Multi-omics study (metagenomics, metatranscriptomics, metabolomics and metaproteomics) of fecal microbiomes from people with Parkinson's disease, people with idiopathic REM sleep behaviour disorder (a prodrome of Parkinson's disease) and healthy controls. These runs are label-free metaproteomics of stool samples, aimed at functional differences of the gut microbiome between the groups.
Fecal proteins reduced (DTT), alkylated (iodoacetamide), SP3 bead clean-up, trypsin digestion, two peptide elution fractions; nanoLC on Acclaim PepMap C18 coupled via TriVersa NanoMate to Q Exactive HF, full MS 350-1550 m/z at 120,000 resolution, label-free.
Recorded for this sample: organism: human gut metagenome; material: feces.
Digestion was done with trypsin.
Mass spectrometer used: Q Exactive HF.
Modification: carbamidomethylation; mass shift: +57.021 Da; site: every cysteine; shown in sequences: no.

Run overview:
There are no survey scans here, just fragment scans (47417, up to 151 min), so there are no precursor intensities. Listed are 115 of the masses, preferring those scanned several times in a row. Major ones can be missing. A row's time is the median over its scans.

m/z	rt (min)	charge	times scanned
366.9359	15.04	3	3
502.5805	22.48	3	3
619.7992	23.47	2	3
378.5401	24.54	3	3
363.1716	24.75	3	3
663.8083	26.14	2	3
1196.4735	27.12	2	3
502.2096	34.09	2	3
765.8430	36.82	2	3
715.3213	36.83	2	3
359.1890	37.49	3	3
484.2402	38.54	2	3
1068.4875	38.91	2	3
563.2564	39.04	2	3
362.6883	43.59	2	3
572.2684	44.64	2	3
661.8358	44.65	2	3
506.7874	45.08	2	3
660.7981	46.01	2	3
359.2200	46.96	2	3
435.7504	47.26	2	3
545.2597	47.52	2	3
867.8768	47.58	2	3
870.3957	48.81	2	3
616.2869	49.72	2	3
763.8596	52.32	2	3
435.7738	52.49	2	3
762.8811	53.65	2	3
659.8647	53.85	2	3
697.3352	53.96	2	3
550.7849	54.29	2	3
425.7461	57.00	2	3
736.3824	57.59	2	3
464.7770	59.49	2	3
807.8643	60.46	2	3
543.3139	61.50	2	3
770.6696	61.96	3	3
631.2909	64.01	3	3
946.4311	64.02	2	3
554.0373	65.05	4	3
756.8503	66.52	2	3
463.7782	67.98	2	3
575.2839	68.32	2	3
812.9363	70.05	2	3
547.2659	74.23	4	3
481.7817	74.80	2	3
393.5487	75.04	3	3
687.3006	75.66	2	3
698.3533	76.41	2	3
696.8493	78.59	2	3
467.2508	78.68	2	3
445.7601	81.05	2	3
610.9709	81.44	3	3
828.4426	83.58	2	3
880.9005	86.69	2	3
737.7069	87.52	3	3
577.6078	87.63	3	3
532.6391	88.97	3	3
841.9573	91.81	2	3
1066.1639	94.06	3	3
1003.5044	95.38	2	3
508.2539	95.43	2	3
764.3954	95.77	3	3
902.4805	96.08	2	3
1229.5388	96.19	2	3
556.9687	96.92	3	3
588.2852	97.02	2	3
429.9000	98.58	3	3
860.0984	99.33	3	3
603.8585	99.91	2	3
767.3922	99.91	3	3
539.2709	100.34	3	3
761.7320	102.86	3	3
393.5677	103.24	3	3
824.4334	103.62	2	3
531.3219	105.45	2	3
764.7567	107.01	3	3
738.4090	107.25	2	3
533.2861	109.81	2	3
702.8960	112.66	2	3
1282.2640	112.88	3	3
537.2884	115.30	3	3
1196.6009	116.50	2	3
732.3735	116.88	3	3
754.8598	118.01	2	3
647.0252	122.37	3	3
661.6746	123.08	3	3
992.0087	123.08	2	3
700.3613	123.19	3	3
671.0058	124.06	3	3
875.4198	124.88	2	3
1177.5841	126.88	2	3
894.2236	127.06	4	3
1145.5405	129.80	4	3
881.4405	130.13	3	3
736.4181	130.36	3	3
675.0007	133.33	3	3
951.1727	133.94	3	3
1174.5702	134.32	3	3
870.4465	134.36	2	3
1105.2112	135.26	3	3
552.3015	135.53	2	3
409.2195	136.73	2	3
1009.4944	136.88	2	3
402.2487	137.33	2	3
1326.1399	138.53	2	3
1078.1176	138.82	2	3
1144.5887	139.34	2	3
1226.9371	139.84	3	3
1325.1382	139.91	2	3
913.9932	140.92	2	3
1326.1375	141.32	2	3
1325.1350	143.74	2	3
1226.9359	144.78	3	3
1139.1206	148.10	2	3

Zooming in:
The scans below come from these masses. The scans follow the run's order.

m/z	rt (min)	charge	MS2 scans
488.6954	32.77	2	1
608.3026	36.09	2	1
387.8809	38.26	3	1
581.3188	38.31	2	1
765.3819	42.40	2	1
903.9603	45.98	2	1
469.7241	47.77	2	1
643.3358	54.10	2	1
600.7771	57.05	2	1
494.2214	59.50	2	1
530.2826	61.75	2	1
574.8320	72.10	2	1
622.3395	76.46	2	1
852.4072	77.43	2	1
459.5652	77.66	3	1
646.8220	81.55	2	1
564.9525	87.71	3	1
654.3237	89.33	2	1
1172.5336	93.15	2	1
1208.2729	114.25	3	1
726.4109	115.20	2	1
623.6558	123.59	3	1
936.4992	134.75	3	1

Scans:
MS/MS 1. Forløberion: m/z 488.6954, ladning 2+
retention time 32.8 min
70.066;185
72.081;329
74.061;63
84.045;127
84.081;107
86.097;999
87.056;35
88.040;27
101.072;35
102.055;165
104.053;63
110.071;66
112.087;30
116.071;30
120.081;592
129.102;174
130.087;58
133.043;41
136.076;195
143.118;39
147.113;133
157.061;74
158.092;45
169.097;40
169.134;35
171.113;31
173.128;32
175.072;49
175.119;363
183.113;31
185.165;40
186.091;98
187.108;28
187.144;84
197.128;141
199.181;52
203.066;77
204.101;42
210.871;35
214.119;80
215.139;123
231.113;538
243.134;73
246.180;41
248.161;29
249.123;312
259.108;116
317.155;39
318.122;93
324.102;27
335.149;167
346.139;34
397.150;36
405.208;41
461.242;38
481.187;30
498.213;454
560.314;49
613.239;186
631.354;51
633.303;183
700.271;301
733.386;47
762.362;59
Peptide call: EFSDYCR (prob. 0.95)
Ions assigned:
  84.05 immonium E-H2O
  88.04 immonium D
  102.06 a1
  112.09 immonium R-NH3
  120.08 immonium F
  133.04 immonium C(cam)
  136.08 immonium Y
  158.09 y1-NH3
  175.12 y1
  249.12 a2
  259.11 b2-H2O
  318.12 y2-NH3
  335.15 y2
  346.14 b3-H2O
  481.19 y3-NH3
  498.21 y3
  613.24 y4
  700.27 y5

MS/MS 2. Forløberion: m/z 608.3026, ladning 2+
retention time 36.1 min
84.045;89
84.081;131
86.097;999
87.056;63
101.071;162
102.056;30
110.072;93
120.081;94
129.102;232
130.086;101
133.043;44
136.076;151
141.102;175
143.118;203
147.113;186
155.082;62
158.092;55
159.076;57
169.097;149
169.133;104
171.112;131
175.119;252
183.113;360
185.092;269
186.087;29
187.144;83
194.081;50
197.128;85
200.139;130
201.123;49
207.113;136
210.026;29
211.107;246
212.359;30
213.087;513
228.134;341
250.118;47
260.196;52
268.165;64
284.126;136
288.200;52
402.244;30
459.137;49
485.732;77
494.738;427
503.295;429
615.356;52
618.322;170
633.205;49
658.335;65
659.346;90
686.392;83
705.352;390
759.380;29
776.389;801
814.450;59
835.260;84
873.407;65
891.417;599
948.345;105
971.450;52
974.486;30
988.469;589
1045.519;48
Peptide call: LNPDASDTNIR (prob. 0.99)
Ions assigned:
  86.10 immonium L/I
  87.06 immonium N
  158.09 y1-NH3
  159.08 internal AS
  175.12 y1
  185.09 internal PD-CO
  200.14 a2
  211.11 b2-NH3
  213.09 internal PD
  228.13 b2
  284.13 internal PDA
  288.20 y2
  402.24 y3
  485.73 y9-H2O²⁺
  494.74 y9²⁺
  503.30 y4
  618.32 y5
  705.35 y6
  776.39 y7
  873.41 y8-H2O
  891.42 y8
  971.45 y9-NH3
  988.47 y9

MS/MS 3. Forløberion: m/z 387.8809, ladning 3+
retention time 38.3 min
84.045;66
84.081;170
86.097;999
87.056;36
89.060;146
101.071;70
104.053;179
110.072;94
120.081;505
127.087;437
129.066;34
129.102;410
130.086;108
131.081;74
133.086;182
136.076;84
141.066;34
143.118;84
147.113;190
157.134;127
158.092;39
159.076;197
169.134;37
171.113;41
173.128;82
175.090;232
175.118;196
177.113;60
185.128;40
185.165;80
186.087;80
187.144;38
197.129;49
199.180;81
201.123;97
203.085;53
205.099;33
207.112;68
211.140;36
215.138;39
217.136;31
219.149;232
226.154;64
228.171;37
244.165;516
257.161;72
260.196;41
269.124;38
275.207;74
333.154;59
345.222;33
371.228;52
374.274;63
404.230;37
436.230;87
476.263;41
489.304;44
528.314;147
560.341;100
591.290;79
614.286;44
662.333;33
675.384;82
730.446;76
Peptide call: AMTGAGLADVKK (prob. 0.99)
Ions assigned:
  84.08 immonium K-NH3
  86.10 immonium L/I
  104.05 immonium M
  129.10 y1-H2O
  130.09 y1-NH3
  147.11 y1
  175.09 a2
  186.09 internal GAG
  203.09 b2
  275.21 y2
  374.27 y3
  489.30 y4
  560.34 y5
  730.45 y7

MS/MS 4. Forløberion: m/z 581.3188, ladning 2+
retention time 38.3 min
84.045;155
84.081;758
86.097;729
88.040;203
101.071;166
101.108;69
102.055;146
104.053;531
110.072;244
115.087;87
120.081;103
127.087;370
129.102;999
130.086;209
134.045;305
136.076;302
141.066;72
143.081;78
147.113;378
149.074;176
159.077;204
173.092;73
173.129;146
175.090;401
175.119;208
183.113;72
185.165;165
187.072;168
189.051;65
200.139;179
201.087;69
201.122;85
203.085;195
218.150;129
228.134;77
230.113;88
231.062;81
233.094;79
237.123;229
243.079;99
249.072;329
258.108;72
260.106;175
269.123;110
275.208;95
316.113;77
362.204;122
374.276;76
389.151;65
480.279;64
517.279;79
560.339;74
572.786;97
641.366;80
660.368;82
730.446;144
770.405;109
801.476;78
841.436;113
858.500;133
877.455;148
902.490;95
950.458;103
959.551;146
The same neutral mass as scan 3, in a different charge state and at about the same time. The peaks in common include scan 3's b2, y1, y2, y3, y5 and y7.
Peptide call: AMTGAGLADVKK (prob. 0.99)
Ions assigned:
  84.08 immonium K-NH3
  86.10 immonium L/I
  88.04 immonium D
  101.11 immonium K
  104.05 immonium M
  129.10 y1-H2O
  130.09 y1-NH3
  147.11 y1
  175.09 a2
  203.09 b2
  230.11 internal TGA
  275.21 y2
  374.28 y3
  480.28 y10²⁺
  560.34 y5
  730.45 y7
  801.48 y8
  858.50 y9
  959.55 y10

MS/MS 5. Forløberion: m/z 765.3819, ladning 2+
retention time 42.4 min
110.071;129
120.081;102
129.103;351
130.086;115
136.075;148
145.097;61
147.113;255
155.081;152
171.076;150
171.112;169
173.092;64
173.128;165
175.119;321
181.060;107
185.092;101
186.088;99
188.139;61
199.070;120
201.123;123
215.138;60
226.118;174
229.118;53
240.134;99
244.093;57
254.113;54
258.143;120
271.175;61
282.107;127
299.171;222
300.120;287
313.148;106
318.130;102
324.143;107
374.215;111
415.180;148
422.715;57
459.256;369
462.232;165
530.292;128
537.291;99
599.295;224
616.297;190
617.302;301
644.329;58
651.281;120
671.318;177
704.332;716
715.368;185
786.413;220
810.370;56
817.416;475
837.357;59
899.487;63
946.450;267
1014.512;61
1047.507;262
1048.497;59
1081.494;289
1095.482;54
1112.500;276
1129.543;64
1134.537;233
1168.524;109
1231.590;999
Peptide call: LGQPSTELSGGEAQR (prob. 0.99)
Ions assigned:
  171.11 b2
  173.13 internal LS-CO
  175.12 y1
  185.09 internal PS
  186.09 internal GQ
  201.12 internal LS
  226.12 internal QP
  240.13 internal LSG-H2O
  244.09 internal GGE
  258.14 internal LSG
  271.18 a3
  299.17 b3
  300.12 internal STE-H2O
  313.15 internal QPS
  318.13 internal STE
  374.22 y3
  415.18 internal PSTE
  599.30 y6-H2O
  616.30 y12²⁺
  617.30 y6
  671.32 y13-H2O²⁺
  704.33 y7
  817.42 y8
  946.45 y9
  1047.51 y10
  1134.54 y11
  1231.59 y12

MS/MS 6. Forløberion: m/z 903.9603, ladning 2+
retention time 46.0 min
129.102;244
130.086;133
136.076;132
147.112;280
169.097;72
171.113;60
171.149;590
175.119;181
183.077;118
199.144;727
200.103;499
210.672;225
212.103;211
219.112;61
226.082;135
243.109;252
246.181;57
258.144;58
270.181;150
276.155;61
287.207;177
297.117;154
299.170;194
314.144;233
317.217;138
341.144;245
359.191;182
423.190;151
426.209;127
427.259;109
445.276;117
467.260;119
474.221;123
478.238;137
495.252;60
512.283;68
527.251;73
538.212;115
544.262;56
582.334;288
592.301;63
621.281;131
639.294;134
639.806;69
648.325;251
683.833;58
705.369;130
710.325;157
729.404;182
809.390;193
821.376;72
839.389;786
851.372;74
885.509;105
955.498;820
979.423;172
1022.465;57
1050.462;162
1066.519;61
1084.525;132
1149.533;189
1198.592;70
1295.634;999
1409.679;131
Peptide call: VVAQNPNEPEFHQAVK (prob. 0.99)
Ions assigned:
  129.10 y1-H2O
  130.09 y1-NH3
  147.11 y1
  171.11 internal VA
  171.15 a2
  199.14 b2
  200.10 internal AQ
  212.10 internal NP
  243.11 internal QN
  246.18 y2
  270.18 b3
  299.17 internal VAQ
  314.14 internal AQN
  317.22 y3
  341.14 internal PNE
  445.28 y4
  495.25 b5-NH3
  512.28 b5
  582.33 y5
  639.81 y11-NH3²⁺
  648.33 y11²⁺
  705.37 b7-H2O
  710.33 internal PEFHQA
  729.40 y6
  955.50 y8
  1198.59 y10
  1295.63 y11
  1409.68 y12

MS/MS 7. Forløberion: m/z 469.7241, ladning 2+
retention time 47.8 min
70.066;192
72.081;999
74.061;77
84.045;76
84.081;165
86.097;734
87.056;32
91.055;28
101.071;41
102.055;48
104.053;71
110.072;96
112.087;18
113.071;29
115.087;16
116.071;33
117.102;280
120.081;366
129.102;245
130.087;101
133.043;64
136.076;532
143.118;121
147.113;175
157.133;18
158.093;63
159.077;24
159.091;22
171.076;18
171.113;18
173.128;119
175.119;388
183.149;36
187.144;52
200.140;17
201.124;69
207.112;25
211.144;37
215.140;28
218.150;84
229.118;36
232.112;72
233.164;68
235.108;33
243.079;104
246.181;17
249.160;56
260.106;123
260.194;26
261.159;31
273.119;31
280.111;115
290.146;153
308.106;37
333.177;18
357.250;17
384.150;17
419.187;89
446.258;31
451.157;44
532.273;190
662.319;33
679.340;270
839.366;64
Peptide call: VCFIEDR (prob. 0.99)
Ions assigned:
  72.08 immonium V
  84.05 immonium E-H2O
  86.10 immonium L/I
  102.06 immonium E
  112.09 immonium R-NH3
  120.08 immonium F
  133.04 immonium C(cam)
  158.09 y1-NH3
  175.12 y1
  232.11 a2
  233.16 internal FI-CO
  260.11 b2
  261.16 internal FI
  273.12 y2-NH3
  280.11 internal CF-CO
  290.15 y2
  308.11 internal CF
  419.19 y3
  532.27 y4
  662.32 y5-NH3
  679.34 y5
  839.37 y6

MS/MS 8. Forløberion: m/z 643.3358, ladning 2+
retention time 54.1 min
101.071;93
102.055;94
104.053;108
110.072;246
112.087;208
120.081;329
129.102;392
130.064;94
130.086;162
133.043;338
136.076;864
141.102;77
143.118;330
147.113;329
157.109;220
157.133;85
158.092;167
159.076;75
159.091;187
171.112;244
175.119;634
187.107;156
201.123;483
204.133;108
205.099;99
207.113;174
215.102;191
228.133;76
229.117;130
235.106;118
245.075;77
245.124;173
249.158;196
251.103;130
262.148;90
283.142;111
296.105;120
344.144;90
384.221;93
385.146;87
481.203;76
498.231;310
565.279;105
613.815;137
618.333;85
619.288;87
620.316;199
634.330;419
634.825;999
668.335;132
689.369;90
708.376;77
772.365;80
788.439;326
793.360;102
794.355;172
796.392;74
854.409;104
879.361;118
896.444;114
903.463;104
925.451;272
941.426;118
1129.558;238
Peptide call: RPEDVAWAVSR (prob. 0.99)
Ions assigned:
  102.06 immonium E
  112.09 immonium R-NH3
  157.11 y1-H2O
  158.09 y1-NH3
  159.09 immonium W
  175.12 y1
  245.12 y2-NH3
  262.15 y2
  344.14 internal EDV
  481.20 b4-NH3
  498.23 b4
  565.28 y10²⁺
  618.33 y5
  634.33 p-H2O²⁺
  634.83 p-NH3²⁺
  668.34 b6
  689.37 y6
  788.44 y7
  854.41 b7
  903.46 y8
  925.45 b8
  1129.56 y10

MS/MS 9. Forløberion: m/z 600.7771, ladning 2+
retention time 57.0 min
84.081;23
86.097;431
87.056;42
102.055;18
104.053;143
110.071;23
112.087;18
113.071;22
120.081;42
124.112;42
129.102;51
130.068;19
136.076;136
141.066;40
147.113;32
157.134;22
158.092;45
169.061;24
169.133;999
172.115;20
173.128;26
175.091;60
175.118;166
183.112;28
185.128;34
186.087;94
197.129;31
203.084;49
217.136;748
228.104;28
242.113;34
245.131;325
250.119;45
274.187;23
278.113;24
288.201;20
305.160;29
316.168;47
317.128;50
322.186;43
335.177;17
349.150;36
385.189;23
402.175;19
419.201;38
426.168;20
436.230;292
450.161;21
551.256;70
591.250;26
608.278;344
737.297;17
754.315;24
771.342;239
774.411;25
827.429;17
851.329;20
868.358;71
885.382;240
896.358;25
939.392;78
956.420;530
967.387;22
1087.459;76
Peptide call: LMANYGDNFR (prob. 0.99)
Ions assigned:
  86.10 immonium L/I
  87.06 immonium N
  104.05 immonium M
  112.09 immonium R-NH3
  120.08 immonium F
  136.08 immonium Y
  158.09 y1-NH3
  175.09 internal MA-CO
  175.12 y1
  186.09 internal AN
  203.08 internal MA
  217.14 a2
  245.13 b2
  250.12 internal NY-CO
  278.11 internal NY
  305.16 y2-NH3
  316.17 b3
  317.13 internal MAN
  322.19 y2
  349.15 internal ANY
  419.20 y3-NH3
  436.23 y3
  450.16 internal NYGD
  551.26 y4
  591.25 y5-NH3
  608.28 y5
  754.32 y6-NH3
  771.34 y6
  868.36 y7-NH3
  885.38 y7
  939.39 y8-NH3
  956.42 y8
  1087.46 y9

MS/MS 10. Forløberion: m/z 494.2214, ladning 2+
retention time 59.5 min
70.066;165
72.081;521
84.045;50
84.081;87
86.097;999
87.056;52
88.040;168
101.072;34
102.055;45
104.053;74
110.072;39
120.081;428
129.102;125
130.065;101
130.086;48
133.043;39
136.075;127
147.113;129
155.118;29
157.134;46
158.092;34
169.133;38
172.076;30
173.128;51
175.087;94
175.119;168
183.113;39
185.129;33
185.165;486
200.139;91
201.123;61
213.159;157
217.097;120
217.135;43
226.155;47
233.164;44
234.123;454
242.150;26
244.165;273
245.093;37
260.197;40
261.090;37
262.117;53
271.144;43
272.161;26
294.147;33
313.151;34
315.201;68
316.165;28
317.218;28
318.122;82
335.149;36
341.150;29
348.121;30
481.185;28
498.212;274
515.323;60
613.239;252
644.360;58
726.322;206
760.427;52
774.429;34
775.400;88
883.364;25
Peptide call: NFLDYCR (prob. 0.85)
Ions assigned:
  86.10 immonium L/I
  87.06 a1
  88.04 immonium D
  120.08 immonium F
  133.04 immonium C(cam)
  136.08 immonium Y
  158.09 y1-NH3
  175.12 y1
  234.12 a2
  245.09 b2-NH3
  262.12 b2
  318.12 y2-NH3
  335.15 y2
  481.19 y3-NH3
  498.21 y3
  613.24 y4
  726.32 y5

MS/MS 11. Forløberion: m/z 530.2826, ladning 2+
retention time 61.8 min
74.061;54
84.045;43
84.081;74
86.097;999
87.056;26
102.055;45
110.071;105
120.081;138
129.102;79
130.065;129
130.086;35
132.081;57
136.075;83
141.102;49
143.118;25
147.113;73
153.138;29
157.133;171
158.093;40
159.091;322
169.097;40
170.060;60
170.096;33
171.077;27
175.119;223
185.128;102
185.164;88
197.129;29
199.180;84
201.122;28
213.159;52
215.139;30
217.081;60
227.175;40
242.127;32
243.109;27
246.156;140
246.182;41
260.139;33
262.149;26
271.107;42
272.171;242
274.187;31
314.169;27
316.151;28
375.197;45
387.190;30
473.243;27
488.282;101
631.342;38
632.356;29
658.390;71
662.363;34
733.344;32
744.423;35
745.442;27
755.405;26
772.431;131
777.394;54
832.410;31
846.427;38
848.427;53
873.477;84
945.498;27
Peptide call: WTNGILEAR (prob. 0.99)
Ions assigned:
  74.06 immonium T
  84.05 immonium E-H2O
  86.10 immonium L/I
  87.06 immonium N
  102.06 immonium E
  158.09 y1-NH3
  159.09 immonium W
  175.12 y1
  199.18 internal IL-CO
  227.18 internal IL
  246.16 y2
  260.14 a2
  314.17 internal LEA
  375.20 y3
  488.28 y4
  658.39 y6
  755.41 y7-NH3
  772.43 y7
  873.48 y8

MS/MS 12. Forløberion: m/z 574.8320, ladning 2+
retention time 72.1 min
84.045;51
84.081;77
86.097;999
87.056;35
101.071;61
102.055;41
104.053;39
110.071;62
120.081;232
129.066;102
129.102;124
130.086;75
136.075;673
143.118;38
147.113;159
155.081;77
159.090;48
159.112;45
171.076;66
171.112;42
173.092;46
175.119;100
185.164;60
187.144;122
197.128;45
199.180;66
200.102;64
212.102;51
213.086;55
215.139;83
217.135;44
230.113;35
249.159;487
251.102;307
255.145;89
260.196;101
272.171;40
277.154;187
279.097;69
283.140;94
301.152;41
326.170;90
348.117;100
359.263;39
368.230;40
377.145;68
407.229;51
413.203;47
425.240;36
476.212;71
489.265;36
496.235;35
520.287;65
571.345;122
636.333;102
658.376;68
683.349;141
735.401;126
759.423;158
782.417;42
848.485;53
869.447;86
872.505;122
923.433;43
Peptide call: IYITSPDLVK (prob. 0.99)
Ions assigned:
  84.08 immonium K-NH3
  86.10 immonium L/I
  129.10 y1-H2O
  130.09 y1-NH3
  136.08 immonium Y
  147.11 y1
  187.14 internal IT-CO
  197.13 internal IT-H2O
  213.09 internal PD
  215.14 internal IT
  249.16 a2
  277.15 b2
  326.17 internal PDL
  359.26 y3
  413.20 internal SPDL
  425.24 internal PDLV
  571.35 y5
  658.38 y6
  759.42 y7
  872.51 y8

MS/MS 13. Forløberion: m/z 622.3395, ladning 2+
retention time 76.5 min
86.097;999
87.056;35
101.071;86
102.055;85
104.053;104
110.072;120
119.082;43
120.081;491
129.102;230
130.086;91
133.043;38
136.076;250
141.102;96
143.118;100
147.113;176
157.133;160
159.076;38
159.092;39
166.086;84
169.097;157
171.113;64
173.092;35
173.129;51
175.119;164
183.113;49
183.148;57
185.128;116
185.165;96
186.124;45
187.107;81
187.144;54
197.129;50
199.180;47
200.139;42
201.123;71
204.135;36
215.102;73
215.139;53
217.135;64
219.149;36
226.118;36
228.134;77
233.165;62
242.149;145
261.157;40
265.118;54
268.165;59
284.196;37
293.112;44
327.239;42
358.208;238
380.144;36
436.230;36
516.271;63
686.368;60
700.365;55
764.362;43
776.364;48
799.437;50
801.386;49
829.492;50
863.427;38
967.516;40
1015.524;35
Peptide call: ALGLLMESAPGGK (prob. 0.99)
Ions assigned:
  86.10 immonium L/I
  102.06 immonium E
  104.05 immonium M
  129.10 y1-H2O
  130.09 y1-NH3
  147.11 y1
  157.13 a2
  185.13 b2
  186.12 y2-H2O
  187.11 y2-NH3
  204.14 y2
  226.12 internal APG
  242.15 b3
  261.16 y3
  284.20 internal LGL
  358.21 y4
  516.27 y6
  776.36 y8

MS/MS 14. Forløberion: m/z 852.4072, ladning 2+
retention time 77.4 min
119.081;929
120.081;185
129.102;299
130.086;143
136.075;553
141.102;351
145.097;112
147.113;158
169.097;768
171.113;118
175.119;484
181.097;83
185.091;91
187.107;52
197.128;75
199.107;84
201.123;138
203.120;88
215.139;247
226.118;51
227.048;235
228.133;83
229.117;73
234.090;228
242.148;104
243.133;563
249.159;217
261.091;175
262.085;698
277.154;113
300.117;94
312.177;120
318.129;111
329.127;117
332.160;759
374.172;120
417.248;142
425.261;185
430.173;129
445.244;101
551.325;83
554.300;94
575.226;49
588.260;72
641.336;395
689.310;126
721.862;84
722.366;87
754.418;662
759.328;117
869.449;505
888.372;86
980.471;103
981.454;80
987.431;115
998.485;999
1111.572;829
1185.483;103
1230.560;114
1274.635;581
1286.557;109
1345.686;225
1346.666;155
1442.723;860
Peptide call: TCPAYIEDISEIHR (prob. 0.99)
Ions assigned:
  136.08 immonium Y
  141.10 internal PA-CO
  169.10 internal PA
  175.12 y1
  201.12 internal IS
  215.14 internal IE-CO
  229.12 internal DI
  234.09 a2
  243.13 internal IE
  249.16 internal YI-CO
  262.09 b2
  277.15 internal YI
  312.18 y2
  329.13 internal CPA
  332.16 internal PAY
  425.26 y3
  430.17 b4
  445.24 internal PAYI
  554.30 y4
  575.23 b5-H2O
  641.34 y5
  689.31 internal PAYIED
  721.86 y12²⁺
  722.37 y12²⁺+i
  754.42 y6
  869.45 y7
  980.47 y8-H2O
  981.45 y8-NH3
  998.49 y8
  1111.57 y9
  1274.64 y10
  1345.69 y11
  1442.72 y12

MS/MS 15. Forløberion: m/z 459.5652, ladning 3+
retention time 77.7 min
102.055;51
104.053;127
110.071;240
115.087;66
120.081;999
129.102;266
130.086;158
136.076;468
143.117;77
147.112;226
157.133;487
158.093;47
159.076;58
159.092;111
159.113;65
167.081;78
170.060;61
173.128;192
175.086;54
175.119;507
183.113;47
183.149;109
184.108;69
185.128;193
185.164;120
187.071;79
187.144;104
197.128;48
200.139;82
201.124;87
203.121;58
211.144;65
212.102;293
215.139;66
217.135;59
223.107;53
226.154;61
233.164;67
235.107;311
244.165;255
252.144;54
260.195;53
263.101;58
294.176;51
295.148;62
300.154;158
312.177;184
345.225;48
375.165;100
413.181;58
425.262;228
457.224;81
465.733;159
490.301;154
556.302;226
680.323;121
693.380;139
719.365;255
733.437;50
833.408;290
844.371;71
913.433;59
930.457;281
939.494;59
Peptide call: LADFPNYMIHR (prob. 0.99)
Ions assigned:
  104.05 immonium M
  110.07 immonium H
  120.08 immonium F
  136.08 immonium Y
  157.13 a2
  158.09 y1-NH3
  159.08 internal AD-CO
  175.12 y1
  184.11 internal PN-CO
  185.13 b2
  187.07 internal AD
  212.10 internal PN
  235.11 internal DF-CO
  263.10 internal DF
  295.15 y2-NH3
  300.15 b3
  312.18 y2
  375.17 internal PNY
  425.26 y3
  457.22 y7-NH3²⁺
  465.73 y7²⁺
  556.30 y4
  719.37 y5
  833.41 y6
  913.43 y7-NH3
  930.46 y7

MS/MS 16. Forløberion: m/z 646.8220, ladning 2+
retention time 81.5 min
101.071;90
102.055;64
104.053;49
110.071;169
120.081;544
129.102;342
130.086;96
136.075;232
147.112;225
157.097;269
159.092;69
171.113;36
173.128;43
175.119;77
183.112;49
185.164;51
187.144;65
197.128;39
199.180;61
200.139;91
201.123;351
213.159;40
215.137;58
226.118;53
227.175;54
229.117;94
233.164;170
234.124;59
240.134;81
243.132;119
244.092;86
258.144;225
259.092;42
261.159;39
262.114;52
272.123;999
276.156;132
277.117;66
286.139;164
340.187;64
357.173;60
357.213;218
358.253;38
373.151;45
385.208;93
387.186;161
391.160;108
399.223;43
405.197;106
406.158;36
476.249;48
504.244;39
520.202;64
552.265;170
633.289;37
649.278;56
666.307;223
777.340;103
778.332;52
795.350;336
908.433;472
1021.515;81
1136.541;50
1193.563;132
Peptide call: VGDILENFEEK (prob. 0.99)
Ions assigned:
  102.06 immonium E
  120.08 immonium F
  129.10 a2
  130.09 y1-NH3
  147.11 y1
  157.10 b2
  199.18 internal IL-CO
  201.12 internal DI-CO
  215.14 internal LE-CO
  227.18 internal IL
  229.12 internal DI
  243.13 internal LE
  244.09 internal EN
  258.14 y2-H2O
  259.09 internal EE
  272.12 b3
  276.16 y2
  277.12 internal FE
  286.14 internal GDI
  357.17 internal LEN
  357.21 a4
  373.15 internal ENF-H2O
  385.21 b4
  387.19 y3-H2O
  391.16 internal ENF
  399.22 internal GDIL
  405.20 y3
  406.16 internal FEE
  504.24 internal LENF
  520.20 internal ENFE
  552.27 y4
  649.28 y5-NH3
  666.31 y5
  777.34 y6-H2O
  795.35 y6
  908.43 y7
  1021.52 y8
  1136.54 y9
  1193.56 y10

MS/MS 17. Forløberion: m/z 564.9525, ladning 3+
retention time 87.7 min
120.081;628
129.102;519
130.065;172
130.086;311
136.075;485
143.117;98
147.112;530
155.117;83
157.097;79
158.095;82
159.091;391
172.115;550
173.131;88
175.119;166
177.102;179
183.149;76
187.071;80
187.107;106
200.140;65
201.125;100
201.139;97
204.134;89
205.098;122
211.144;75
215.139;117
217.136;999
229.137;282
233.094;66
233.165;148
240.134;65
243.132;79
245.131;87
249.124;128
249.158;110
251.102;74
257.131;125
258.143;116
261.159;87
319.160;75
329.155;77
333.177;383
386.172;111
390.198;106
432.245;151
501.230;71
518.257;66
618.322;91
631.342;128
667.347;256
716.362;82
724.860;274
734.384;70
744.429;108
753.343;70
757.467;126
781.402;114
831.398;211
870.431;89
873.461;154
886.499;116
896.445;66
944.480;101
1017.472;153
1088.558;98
Peptide call: MIDGRPLYEWVGEK (prob. 0.99)
Ions assigned:
  129.10 y1-H2O
  130.09 y1-NH3
  136.08 immonium Y
  147.11 y1
  159.09 immonium W
  217.14 a2
  245.13 b2
  258.14 y2-H2O
  329.16 internal DGR
  333.18 y3
  432.25 y4
  618.32 y5
  667.35 y11²⁺
  724.86 y12²⁺
  781.40 y13²⁺

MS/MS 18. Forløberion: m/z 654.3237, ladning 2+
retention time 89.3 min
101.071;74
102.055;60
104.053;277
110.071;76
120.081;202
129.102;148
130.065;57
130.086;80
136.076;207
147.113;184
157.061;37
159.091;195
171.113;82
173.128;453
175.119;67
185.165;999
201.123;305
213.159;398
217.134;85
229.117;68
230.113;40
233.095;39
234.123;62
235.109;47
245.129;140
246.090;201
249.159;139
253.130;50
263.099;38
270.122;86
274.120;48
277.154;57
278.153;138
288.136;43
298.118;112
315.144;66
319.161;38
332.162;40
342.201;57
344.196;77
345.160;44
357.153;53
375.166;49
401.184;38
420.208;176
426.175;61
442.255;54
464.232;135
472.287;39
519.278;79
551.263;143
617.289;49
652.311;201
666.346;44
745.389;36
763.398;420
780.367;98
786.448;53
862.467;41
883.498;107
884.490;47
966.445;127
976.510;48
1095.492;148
Peptide call: LVEWQTSWMK (prob. 0.99)
Ions assigned:
  101.07 immonium Q
  102.06 immonium E
  104.05 immonium M
  129.10 y1-H2O
  130.09 y1-NH3
  147.11 y1
  159.09 immonium W
  185.17 a2
  213.16 b2
  229.12 internal VE
  230.11 internal QT
  274.12 internal SW
  278.15 y2
  315.14 internal WQ
  342.20 b3
  357.15 internal TSW-H2O
  375.17 internal TSW
  464.23 y3
  551.26 y4
  652.31 y5
  780.37 y6
  966.45 y7
  1095.49 y8
Likely also present: SLMNVPFVTGDK [z=2] - b2 201.12, y3 319.16, b3 332.16, y4 420.21, y5 519.28, y6 666.35, y7 763.40, y8 862.47, y9 976.51

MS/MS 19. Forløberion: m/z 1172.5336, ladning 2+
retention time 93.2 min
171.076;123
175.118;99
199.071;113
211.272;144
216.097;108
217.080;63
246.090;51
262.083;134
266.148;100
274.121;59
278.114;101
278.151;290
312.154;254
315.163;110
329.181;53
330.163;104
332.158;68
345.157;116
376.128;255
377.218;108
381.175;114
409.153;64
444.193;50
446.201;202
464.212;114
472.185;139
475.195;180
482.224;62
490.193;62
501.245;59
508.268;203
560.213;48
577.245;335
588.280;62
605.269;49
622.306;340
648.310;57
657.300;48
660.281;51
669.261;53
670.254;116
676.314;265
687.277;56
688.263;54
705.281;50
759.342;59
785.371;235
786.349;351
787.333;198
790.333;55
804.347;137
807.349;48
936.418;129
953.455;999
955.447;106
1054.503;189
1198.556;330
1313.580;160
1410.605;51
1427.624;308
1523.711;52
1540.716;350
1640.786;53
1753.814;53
Peptide call: ESLCTNVLNDGSTPAYNMVMK (prob. 0.99)
Ions assigned:
  199.07 b2-H2O
  216.10 internal TN
  217.08 b2
  246.09 internal NM
  262.08 internal CT
  274.12 internal LC
  278.11 internal YN
  278.15 y2
  312.15 b3-H2O
  315.16 internal TNV
  330.16 b3
  332.16 internal PAY
  345.16 internal NMV
  376.13 internal CTN
  377.22 y3
  409.15 internal YNM
  446.20 internal PAYN
  472.19 b4-H2O
  475.20 internal CTNV
  490.19 b4
  508.27 y4
  577.25 internal PAYNM
  605.27 y5-NH3
  622.31 y5
  657.30 y12²⁺
  676.31 internal PAYNMV
  687.28 b6-H2O
  688.26 b6-NH3
  705.28 b6
  785.37 y6
  786.35 b7-H2O
  787.33 b7-NH3
  804.35 b7
  936.42 y8-NH3
  953.46 y8
  1054.50 y9
  1198.56 y11
  1313.58 y12
  1410.61 y13-NH3
  1427.62 y13
  1523.71 y14-NH3
  1540.72 y14
  1753.81 y16

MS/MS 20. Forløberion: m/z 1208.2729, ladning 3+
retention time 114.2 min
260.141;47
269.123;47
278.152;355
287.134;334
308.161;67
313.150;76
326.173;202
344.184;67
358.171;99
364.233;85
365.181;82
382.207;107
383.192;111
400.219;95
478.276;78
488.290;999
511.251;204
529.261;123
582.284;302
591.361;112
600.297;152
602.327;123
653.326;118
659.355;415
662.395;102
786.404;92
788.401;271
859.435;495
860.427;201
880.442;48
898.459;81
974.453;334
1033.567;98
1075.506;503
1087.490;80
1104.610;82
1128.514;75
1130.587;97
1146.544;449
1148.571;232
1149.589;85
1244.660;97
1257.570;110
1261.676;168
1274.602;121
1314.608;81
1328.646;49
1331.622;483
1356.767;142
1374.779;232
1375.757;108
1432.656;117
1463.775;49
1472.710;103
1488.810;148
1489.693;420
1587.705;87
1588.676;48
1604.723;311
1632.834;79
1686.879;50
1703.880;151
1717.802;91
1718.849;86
Peptide call: ELTGQAAGGIIHLINSGATTLDGTGQATDAEGNPIMK (prob. 0.99)
Ions assigned:
  260.14 y2-H2O
  269.12 internal GNP
  278.15 y2
  287.13 internal TGQ
  326.17 b3-H2O
  344.18 b3
  358.17 internal TGQA
  364.23 internal IIH
  382.21 internal GNPI
  383.19 b4-H2O
  400.22 internal LTGQ
  478.28 internal HLIN
  488.29 y4
  511.25 b5-H2O
  529.26 b5
  582.28 b6-H2O
  600.30 b6
  602.33 y5
  653.33 b7-H2O
  659.36 y6
  788.40 y7
  859.44 y8
  880.44 b10-H2O
  898.46 b10
  974.45 y9
  1075.51 y10
  1128.51 y11-H2O
  1130.59 b12-H2O
  1146.54 y11
  1244.66 b13-NH3
  1257.57 y12-NH3
  1261.68 b13
  1274.60 y12
  1314.61 y13-NH3
  1331.62 y13
  1356.77 b14-H2O
  1374.78 b14
  1432.66 y14
  1488.81 b15
  1489.69 y15
  1587.71 y16-NH3
  1604.72 y16
  1686.88 b18-NH3
  1703.88 b18
  1717.80 y17

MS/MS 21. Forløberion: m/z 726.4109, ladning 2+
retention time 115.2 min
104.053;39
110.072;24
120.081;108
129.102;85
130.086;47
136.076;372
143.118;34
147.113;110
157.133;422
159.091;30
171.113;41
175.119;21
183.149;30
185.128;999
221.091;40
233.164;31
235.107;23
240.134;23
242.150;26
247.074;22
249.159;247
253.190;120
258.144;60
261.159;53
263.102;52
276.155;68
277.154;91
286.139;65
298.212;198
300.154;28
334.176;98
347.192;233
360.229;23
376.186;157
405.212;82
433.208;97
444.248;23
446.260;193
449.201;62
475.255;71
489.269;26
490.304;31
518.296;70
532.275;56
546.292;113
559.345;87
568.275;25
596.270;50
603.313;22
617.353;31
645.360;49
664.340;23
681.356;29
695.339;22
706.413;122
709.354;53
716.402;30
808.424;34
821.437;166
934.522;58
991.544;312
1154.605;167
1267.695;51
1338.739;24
Peptide call: IALYGIDFLVAEK (prob. 0.99)
Ions assigned:
  120.08 immonium F
  129.10 y1-H2O
  130.09 y1-NH3
  136.08 immonium Y
  143.12 internal GI-CO
  147.11 y1
  157.13 a2
  171.11 internal GI
  185.13 b2
  221.09 internal YG
  233.16 internal FL-CO
  235.11 internal DF-CO
  249.16 internal LY-CO
  258.14 y2-H2O
  261.16 internal FL
  263.10 internal DF
  276.16 y2
  277.15 internal LY
  286.14 internal GID
  298.21 b3
  300.15 internal VAE
  334.18 internal LYG
  347.19 y3
  360.23 internal FLV
  376.19 internal IDF
  405.21 internal ALYG
  433.21 internal GIDF
  446.26 y4
  449.20 internal YGID
  475.26 internal DFLV
  489.27 internal IDFL
  490.30 a5
  518.30 b5
  559.35 y5
  706.41 y6
  821.44 y7
  934.52 y8
  991.54 y9
  1154.61 y10
  1267.70 y11
  1338.74 y12

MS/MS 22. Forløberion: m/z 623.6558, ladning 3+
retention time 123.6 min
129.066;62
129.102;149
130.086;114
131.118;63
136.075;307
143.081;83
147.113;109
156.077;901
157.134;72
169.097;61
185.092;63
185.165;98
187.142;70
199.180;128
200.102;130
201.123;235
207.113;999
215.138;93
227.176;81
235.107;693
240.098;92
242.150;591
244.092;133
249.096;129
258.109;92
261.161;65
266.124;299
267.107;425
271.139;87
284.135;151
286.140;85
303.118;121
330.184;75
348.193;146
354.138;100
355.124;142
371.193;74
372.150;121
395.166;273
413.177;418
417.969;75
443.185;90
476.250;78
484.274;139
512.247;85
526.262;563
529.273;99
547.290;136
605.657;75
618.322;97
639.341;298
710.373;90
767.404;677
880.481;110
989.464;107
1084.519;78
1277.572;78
Peptide call: SFLQAAQQDLGALLEQH (prob. 0.99)
Ions assigned:
  129.07 internal GA
  143.08 internal AA
  156.08 y1
  199.18 internal LL-CO
  200.10 internal QA
  207.11 a2
  227.18 internal LL
  235.11 b2
  240.10 internal EQ-H2O
  242.15 internal LQ
  244.09 internal QD
  258.11 internal EQ
  261.16 internal FL
  266.12 y2-H2O
  267.11 y2-NH3
  271.14 internal QAA
  284.14 y2
  286.14 internal DLG
  330.18 b3-H2O
  348.19 b3
  371.19 internal LEQ
  372.15 internal QQD
  395.17 y3-H2O
  413.18 y3
  443.19 internal AQQD
  476.25 b4
  484.27 internal LLEQ
  526.26 y4
  529.27 b5-H2O
  547.29 b5
  618.32 b6
  639.34 y5
  767.40 y7
  880.48 y8
  989.46 b9

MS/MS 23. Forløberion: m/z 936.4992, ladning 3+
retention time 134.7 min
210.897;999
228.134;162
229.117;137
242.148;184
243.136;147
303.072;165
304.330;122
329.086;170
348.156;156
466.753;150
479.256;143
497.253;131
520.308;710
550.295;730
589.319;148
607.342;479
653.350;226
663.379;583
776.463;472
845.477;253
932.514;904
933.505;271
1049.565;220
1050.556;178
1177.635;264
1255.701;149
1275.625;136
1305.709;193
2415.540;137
Peptide call: DIIHAILCLQQIINNDPEVSPYLK isolated at M+1 (prob. 0.99)
Ions assigned:
  228.13 internal IN
  229.12 b2
  242.15 internal LQ
  348.16 internal SPY
  466.75 y8²⁺
  479.26 b4
  520.31 y4
  550.30 b5
  589.32 b10²⁺
  607.34 y5
  653.35 b11²⁺
  663.38 b6
  776.46 b7
  932.51 y8
  1049.57 b9
  1177.64 b10
  1275.63 y11

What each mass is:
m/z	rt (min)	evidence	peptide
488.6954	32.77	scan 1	EFSDYCR
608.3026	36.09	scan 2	LNPDASDTNIR
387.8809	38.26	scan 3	AMTGAGLADVKK
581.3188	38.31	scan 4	AMTGAGLADVKK
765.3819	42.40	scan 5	LGQPSTELSGGEAQR
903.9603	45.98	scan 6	VVAQNPNEPEFHQAVK
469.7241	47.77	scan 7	VCFIEDR
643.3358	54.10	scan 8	RPEDVAWAVSR
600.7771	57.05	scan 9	LMANYGDNFR
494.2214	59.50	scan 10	NFLDYCR
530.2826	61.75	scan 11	WTNGILEAR
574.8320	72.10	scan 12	IYITSPDLVK
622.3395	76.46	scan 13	ALGLLMESAPGGK
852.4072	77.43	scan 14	TCPAYIEDISEIHR
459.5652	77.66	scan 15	LADFPNYMIHR
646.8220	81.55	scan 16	VGDILENFEEK
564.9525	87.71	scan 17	MIDGRPLYEWVGEK
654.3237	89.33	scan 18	LVEWQTSWMK
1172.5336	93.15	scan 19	ESLCTNVLNDGSTPAYNMVMK
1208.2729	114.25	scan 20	ELTGQAAGGIIHLINSGATTLDGTGQATDAEGNPIMK
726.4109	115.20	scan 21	IALYGIDFLVAEK
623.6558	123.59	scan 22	SFLQAAQQDLGALLEQH
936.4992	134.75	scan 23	DIIHAILCLQQIINNDPEVSPYLK isolated at M+1